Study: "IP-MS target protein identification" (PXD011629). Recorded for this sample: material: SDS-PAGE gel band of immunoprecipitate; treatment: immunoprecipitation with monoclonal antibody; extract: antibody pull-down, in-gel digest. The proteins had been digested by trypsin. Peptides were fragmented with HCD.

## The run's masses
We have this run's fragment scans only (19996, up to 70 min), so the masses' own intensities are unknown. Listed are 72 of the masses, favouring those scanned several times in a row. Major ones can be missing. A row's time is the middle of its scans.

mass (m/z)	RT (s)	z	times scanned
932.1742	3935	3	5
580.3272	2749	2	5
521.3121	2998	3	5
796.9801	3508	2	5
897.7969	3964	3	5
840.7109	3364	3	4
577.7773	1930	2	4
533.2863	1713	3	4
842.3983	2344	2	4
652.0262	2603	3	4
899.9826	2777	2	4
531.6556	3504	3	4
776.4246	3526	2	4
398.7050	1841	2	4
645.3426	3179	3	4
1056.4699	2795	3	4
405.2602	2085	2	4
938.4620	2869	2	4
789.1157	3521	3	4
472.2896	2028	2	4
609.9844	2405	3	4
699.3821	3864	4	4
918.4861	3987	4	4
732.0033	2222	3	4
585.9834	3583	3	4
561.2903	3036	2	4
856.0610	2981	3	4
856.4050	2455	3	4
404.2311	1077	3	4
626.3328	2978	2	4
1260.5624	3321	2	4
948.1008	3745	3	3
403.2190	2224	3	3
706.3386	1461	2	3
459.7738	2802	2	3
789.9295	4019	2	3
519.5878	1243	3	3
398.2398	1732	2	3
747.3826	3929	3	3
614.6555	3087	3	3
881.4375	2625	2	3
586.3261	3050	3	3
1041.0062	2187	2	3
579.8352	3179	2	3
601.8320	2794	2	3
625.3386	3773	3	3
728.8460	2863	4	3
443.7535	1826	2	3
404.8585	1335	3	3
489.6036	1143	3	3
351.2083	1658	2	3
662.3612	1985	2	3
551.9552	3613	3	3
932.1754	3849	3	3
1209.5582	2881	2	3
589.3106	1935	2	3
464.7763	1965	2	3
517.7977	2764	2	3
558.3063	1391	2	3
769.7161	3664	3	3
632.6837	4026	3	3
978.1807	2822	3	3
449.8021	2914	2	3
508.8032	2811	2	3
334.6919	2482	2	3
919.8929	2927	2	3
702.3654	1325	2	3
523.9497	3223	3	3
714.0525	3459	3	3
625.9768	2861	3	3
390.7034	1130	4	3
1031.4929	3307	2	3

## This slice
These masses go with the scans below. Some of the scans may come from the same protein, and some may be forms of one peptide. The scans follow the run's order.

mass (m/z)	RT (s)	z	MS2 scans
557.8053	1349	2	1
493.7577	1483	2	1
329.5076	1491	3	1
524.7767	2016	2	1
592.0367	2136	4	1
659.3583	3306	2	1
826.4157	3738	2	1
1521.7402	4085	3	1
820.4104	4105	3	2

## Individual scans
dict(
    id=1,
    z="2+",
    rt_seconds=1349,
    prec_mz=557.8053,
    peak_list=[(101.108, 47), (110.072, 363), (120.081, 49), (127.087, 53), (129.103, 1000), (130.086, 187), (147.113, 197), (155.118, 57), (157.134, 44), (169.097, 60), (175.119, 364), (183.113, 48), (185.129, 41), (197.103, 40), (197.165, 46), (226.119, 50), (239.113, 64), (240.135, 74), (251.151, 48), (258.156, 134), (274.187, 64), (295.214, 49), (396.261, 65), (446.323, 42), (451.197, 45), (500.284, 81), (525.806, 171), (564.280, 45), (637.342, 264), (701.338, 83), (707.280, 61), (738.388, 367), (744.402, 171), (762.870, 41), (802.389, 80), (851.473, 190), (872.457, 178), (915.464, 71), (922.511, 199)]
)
Putative IDs:
1) KALTHLEM[+15.9949]R | 99%
Fragment assignments: 738.388 y6-CH4SO, 175.119 y1, 110.072 imm(H), 637.342 y5-CH4SO, 922.511 y8-CH4SO, 851.473 y7-CH4SO, 525.806 precursor-CH4SO^2, 258.156 y2-CH4SO, 701.338 y5, 500.284 y4-CH4SO, 802.389 y6, 915.464 y7, 396.261 b4-H2O, 295.214 b3-H2O, 183.113 b2-NH3, 101.108 a1, 564.280 y4, 451.197 y3

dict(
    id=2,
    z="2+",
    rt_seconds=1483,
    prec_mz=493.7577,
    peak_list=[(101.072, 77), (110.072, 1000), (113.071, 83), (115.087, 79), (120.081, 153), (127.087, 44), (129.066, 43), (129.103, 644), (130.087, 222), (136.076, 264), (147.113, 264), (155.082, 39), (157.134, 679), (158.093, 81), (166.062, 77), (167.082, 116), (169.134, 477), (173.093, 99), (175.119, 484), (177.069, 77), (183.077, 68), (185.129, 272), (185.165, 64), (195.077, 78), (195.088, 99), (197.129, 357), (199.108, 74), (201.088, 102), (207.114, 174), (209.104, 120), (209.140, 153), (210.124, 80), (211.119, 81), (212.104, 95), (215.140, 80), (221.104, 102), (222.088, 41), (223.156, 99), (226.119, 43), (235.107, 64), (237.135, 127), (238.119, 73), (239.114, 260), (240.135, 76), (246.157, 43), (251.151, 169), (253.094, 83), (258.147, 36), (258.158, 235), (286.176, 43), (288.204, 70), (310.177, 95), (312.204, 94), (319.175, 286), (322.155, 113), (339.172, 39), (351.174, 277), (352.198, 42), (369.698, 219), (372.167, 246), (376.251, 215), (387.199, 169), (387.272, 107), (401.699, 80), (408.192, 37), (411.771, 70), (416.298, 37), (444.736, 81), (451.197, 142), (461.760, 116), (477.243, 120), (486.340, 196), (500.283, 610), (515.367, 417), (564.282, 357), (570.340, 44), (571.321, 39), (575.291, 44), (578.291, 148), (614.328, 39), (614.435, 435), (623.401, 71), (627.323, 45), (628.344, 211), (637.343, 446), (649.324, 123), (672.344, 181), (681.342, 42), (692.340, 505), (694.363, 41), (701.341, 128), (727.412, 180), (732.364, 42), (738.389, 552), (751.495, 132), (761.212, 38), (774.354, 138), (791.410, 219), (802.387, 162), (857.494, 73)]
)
Relative to scan 1, this peptide measures about 128.10 Da lighter. Recurring here: scan 1's y1, y3, y4, y5 and y6.
Putative IDs:
1) ALTHLEM[+15.9949]R | 99%
Fragment assignments: 110.072 imm(H), 157.134 a2, 500.283 y4-CH4SO, 738.389 y6-CH4SO, 175.119 y1, 637.343 y5-CH4SO, 564.282 y4, 319.175 y5-CH4SO^2, 351.174 y5^2, 185.129 b2, 258.158 y2-CH4SO, 369.698 y6-CH4SO^2, 387.199 y3-CH4SO, 802.387 y6, 451.197 y3, 701.341 y5, 461.760 precursor-CH4SO^2, 322.155 y2, 158.093 y1-NH3, 401.699 y6^2, 286.176 b3, 352.198 LTH internal

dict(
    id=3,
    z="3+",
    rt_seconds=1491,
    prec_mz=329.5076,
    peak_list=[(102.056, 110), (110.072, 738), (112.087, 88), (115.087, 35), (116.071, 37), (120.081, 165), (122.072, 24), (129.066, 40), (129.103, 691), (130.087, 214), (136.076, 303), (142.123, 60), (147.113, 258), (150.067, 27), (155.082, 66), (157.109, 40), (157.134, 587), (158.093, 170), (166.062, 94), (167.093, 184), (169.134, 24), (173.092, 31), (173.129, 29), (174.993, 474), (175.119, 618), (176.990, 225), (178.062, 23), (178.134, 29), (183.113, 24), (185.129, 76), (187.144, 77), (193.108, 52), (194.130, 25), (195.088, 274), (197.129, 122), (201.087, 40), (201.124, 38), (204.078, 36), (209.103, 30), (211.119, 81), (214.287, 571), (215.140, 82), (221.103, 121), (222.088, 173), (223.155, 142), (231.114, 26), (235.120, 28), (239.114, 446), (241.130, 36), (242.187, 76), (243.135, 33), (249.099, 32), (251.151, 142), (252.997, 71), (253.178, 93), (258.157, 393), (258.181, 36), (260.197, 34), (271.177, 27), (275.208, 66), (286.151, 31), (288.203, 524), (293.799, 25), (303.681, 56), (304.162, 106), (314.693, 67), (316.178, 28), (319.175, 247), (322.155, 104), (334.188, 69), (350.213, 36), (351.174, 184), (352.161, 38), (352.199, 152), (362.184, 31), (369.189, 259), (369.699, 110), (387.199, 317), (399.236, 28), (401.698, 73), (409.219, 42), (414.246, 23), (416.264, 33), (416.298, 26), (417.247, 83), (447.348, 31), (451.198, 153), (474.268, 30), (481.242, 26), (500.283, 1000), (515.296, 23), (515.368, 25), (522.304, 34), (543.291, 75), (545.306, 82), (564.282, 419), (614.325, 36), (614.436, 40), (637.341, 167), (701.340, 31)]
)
Same neutral mass as scan 2, in a different charge state and at about the same time. Shared peaks include that scan's b2, y1, y2, y3, y4, y5, y5^2 and y6^2.
Putative IDs:
1) ALTHLEM[+15.9949]R | 99%
Fragment assignments: 500.283 y4-CH4SO, 110.072 imm(H), 175.119 y1, 157.134 a2, 564.282 y4, 258.157 y2-CH4SO, 387.199 y3-CH4SO, 319.175 y5-CH4SO^2, 351.174 y5^2, 158.093 y1-NH3, 637.341 y5-CH4SO, 451.198 y3, 352.199 LTH internal, 102.056 imm(E), 369.699 y6-CH4SO^2, 322.155 y2, 112.087 imm(R-NH3), 185.129 b2, 401.698 y6^2, 334.188 LTH-H2O internal, 157.109 y1-H2O, 258.181 a3, 701.340 y5, 481.242 THLE internal

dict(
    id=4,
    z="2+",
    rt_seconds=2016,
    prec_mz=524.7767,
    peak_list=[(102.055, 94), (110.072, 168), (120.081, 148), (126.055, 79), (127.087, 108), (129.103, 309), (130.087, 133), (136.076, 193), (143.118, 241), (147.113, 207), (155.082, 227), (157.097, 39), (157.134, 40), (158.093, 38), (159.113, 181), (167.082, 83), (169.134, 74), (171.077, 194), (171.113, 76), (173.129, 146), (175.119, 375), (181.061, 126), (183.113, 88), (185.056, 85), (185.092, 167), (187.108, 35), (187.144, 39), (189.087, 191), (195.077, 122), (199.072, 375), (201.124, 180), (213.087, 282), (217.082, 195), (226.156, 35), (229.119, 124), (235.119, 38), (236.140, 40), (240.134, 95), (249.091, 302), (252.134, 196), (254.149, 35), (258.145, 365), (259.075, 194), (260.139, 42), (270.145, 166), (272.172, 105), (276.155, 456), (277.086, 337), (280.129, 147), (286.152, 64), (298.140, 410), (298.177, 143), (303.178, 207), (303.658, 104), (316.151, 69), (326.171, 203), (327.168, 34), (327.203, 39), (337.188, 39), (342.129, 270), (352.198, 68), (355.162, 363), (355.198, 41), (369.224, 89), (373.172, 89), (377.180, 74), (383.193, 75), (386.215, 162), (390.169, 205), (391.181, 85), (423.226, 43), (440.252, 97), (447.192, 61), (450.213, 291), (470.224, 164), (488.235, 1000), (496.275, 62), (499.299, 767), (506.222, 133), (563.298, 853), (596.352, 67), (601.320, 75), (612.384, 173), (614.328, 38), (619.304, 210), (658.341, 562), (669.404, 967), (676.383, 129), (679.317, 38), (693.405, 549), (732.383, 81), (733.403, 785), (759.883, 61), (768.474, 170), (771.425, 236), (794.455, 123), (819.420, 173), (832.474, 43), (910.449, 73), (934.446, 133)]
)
Putative IDs:
1) ESVGILM[+15.9949]QR | 99%
Fragment assignments: 669.404 y6-CH4SO, 563.298 y4, 733.403 y6, 499.299 y4-CH4SO, 298.140 b3-H2O, 199.072 b2-H2O, 175.119 y1, 355.162 b4-H2O, 450.213 y3, 303.178 y2, 217.082 b2, 189.087 a2, 612.384 y5-CH4SO, 768.474 y7-CH4SO, 386.215 y3-CH4SO, 676.383 y5, 102.055 a1, 373.172 b4, 316.151 b3, 286.152 y2-NH3, 832.474 y7, 158.093 y1-NH3

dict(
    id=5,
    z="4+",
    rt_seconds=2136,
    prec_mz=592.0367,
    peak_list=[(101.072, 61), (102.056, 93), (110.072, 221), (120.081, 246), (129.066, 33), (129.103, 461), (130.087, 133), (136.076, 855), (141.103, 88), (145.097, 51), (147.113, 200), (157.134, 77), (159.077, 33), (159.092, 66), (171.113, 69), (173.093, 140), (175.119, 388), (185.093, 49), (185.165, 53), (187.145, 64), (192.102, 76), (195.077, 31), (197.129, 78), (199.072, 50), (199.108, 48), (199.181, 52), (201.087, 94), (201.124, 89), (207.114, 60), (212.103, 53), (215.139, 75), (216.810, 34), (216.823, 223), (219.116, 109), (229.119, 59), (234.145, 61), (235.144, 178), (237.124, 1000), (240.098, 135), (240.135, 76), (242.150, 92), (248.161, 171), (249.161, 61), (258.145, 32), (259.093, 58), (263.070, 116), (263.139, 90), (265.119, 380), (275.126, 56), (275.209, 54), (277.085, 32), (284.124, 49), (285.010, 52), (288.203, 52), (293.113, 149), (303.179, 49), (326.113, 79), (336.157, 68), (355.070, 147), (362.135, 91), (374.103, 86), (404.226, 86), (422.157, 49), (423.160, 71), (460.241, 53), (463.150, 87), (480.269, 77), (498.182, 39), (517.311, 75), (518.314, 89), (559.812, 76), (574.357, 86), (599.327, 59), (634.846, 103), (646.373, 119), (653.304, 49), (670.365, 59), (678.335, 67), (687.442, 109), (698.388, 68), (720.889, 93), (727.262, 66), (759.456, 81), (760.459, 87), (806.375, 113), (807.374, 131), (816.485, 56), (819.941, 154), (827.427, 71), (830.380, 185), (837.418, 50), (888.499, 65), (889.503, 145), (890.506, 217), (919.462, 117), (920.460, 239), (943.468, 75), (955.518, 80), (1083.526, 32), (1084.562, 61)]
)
Putative IDs:
1) TYAEM[+15.9949]DPTTAALEKEHEAITK | 99%
Fragment assignments: 237.124 a2, 136.076 imm(Y), 129.103 y1-H2O, 265.119 b2, 110.072 imm(H), 147.113 y1, 248.161 y2, 819.941 y15^2, 130.087 y1-NH3, 634.846 y11^2, 720.889 y13^2, 102.056 imm(E), 463.150 AEM[+15.9949]D internal, 955.518 y8, 827.427 y7, 336.157 b3, 698.388 y6, 727.262 b6, 1084.562 y9, 670.365 y12^2, 599.327 y10^2

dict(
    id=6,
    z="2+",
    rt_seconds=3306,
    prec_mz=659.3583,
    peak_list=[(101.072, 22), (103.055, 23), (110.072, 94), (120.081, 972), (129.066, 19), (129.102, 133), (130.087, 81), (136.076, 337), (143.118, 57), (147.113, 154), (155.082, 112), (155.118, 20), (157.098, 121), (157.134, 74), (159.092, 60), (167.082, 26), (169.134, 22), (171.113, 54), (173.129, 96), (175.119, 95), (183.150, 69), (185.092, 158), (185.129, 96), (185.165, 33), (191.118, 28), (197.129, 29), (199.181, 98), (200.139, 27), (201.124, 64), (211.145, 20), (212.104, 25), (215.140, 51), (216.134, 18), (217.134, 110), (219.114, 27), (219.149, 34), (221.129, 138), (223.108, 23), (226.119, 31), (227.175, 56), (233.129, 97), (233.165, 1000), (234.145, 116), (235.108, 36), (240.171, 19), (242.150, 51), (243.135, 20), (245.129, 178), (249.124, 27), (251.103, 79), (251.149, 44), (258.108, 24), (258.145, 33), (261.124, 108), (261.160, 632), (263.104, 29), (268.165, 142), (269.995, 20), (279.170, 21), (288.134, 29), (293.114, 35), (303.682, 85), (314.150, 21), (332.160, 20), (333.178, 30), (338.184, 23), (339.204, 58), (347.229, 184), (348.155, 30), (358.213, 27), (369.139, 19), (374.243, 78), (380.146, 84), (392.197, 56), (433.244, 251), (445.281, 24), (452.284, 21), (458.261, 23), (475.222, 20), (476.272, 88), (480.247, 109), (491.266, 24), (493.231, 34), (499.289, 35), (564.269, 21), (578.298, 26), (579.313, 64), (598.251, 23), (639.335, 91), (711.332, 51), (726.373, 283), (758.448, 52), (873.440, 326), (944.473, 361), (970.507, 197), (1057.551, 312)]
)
Putative IDs:
1) FLIAFSYELSK | 99%
Fragment assignments: 233.165 a2, 120.081 imm(F), 261.160 b2, 944.473 y8, 136.076 imm(Y), 873.440 y7, 1057.551 y9, 726.373 y6, 347.229 y3, 147.113 y1, 129.102 y1-H2O, 234.145 y2, 199.181 LI-CO internal, 185.129 IA internal, 173.129 LS-CO internal, 639.335 y5, 476.272 y4, 380.146 SYE internal, 130.087 y1-NH3, 251.103 SY internal, 374.243 b3, 157.134 IA-CO internal, 201.124 LS internal, 227.175 LI internal, 215.140 EL-CO internal, 235.108 FS internal, 293.114 YE internal, 493.231 SYEL internal, 191.118 AF-CO internal, 219.114 AF internal, 445.281 b4, 223.108 SY-CO internal, 458.261 y4-H2O, 243.135 EL internal, 216.134 y2-H2O
Probably mixed in: YPSPFFVFGEK (2+), giving 261.124 b2, 333.178 y3, 348.155 b3, 480.247 y4, 579.313 y5, 970.507 y8

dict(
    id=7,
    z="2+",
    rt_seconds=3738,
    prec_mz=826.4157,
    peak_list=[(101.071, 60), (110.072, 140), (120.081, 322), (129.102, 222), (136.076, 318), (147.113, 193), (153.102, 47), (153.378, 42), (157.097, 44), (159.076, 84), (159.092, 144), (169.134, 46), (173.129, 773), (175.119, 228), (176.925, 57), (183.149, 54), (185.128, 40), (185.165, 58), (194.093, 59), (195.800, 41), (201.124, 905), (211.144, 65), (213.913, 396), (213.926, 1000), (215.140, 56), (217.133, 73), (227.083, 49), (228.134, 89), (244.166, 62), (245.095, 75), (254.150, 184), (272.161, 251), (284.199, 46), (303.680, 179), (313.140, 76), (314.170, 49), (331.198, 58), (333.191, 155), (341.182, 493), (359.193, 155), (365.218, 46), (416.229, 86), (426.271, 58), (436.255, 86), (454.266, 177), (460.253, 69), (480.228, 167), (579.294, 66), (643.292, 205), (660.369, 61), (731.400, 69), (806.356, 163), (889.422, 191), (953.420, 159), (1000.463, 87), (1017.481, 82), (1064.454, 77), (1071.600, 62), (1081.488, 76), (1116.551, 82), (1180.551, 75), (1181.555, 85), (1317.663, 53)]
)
Putative IDs:
1) SLASIVQFYYM[+15.9949]WK | 99%
Fragment assignments: 201.124 b2, 173.129 a2, 341.182 b4-H2O, 120.081 imm(F), 136.076 imm(Y), 272.161 b3, 129.102 y1-H2O, 643.292 y4, 147.113 y1, 889.422 y6-CH4SO, 254.150 b3-H2O, 454.266 b5-H2O, 480.228 y3, 806.356 y5, 953.420 y6, 359.193 b4, 333.191 y2, 159.092 imm(W), 228.134 VQ internal, 416.229 y3-CH4SO, 1181.555 y8 13C, 159.076 AS internal, 1017.481 y7-CH4SO, 1116.551 y8-CH4SO, 1064.454 y7-NH3, 1081.488 y7, 1180.551 y8, 579.294 y4-CH4SO, 244.166 a3, 101.071 imm(Q), 331.198 a4, 185.128 LA internal

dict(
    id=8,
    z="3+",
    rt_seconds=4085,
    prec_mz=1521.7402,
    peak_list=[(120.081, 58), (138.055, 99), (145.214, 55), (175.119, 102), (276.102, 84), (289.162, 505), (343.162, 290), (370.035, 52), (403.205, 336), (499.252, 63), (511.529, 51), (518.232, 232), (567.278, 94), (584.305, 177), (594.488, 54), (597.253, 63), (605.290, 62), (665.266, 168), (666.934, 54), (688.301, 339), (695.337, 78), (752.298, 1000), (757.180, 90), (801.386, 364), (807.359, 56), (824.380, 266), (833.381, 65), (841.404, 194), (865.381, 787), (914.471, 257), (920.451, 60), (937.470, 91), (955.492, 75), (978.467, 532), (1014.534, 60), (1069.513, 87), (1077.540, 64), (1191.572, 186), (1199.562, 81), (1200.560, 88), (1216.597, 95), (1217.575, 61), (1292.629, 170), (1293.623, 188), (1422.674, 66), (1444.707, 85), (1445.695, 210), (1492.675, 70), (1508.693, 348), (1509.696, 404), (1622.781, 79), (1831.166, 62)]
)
Putative IDs:
1) VDSLTDEIKFFKC[+57.0215]LYEGEITQIQSHISDTSIVLSM[+15.9949]DNNR at M+1 | 60%
Fragment assignments: 752.298 y6, 865.381 y7, 289.162 y2, 801.386 y7-CH4SO, 688.301 y6-CH4SO, 403.205 y3, 518.232 y4, 665.266 y5, 175.119 y1, 1077.540 y9, 120.081 imm(F)

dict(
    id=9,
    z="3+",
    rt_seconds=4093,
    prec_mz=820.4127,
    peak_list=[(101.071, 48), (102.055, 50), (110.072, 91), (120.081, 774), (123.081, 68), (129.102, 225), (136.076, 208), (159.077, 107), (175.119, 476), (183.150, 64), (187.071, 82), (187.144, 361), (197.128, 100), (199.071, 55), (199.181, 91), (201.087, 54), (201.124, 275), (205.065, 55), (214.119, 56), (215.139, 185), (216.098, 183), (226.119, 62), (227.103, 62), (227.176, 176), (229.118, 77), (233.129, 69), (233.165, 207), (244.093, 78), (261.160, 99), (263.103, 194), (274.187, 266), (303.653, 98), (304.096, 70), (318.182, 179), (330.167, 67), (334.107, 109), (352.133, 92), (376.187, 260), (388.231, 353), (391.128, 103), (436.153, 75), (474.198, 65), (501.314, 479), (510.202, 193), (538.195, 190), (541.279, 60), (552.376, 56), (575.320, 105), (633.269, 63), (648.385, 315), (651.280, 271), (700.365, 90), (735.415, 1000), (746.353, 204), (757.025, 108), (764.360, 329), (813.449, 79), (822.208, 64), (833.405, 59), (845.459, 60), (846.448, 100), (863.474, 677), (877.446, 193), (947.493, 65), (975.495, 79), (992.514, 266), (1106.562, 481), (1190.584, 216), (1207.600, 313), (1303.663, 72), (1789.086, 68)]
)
Putative IDs:
1) DAM[+15.9949]GFLLLFDLTNEQSFLNVR | 99%
Fragment assignments: 735.415 y6, 120.081 imm(F), 863.474 y7, 1106.562 y9, 501.314 y4, 175.119 y1, 187.144 LT-CO internal, 388.231 y3, 764.360 b7, 648.385 y5, 1207.600 y10, 201.124 DL-CO internal, 651.280 b6, 274.187 y2, 992.514 y8, 376.187 LFD internal, 1190.584 y10-NH3, 233.165 FL-CO internal, 746.353 b7-H2O, 263.103 FD internal, 877.446 b8, 510.202 a5, 538.195 b5, 215.139 LT internal, 216.098 TN internal, 318.182 GFL internal, 227.176 LL internal, 334.107 b3, 159.077 a2, 391.128 b4, 197.128 LT-H2O internal, 846.448 y7-NH3, 261.160 FL internal, 352.133 M[+15.9949]GF internal, 199.181 LL-CO internal, 700.365 b7-CH4SO, 187.071 b2, 975.495 y8-NH3, 813.449 b8-CH4SO, 244.093 NE internal, 229.118 DL internal, 1303.663 y11-NH3, 330.167 DLT internal, 474.198 b5-CH4SO, 633.269 b6-H2O, 845.459 y7-H2O, 214.119 NV internal, 205.065 M[+15.9949]G internal, 102.055 imm(E), 101.071 imm(Q)

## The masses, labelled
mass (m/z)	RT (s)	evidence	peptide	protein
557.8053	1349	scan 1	KALTHLEM[+15.9949]R	MTA2
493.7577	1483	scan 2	ALTHLEM[+15.9949]R	MTA2
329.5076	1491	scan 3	ALTHLEM[+15.9949]R	MTA2
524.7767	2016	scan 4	ESVGILM[+15.9949]QR	SLC30A7
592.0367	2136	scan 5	TYAEM[+15.9949]DPTTAALEKEHEAITK	KAT8
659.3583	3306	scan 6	FLIAFSYELSK	KAT8
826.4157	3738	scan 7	SLASIVQFYYM[+15.9949]WK	MTA2
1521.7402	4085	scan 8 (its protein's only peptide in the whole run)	VDSLTDEIKFFKC[+57.0215]LYEGEITQIQSHISDTSIVLSM[+15.9949]DNNR at M+1 (uncertain)	KRT72 of Homo sapiens (or a close relative), a contaminant, if the peptide is right (rests on one peptide)
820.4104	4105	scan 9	DAM[+15.9949]GFLLLFDLTNEQSFLNVR	RAB27A

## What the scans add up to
- Scans 1, 2, 3 and 7: 3 peptides of Metastasis-associated protein MTA2 (MTA2, O94776, Homo sapiens). These scans cover residues 299-311 and 618-626 of its 668 residues.
- Scans 5 and 6: 2 peptides of Histone acetyltransferase KAT8 (KAT8, Q9H7Z6, Homo sapiens). These scans cover residues 155-175 and 331-341 of its 458 residues.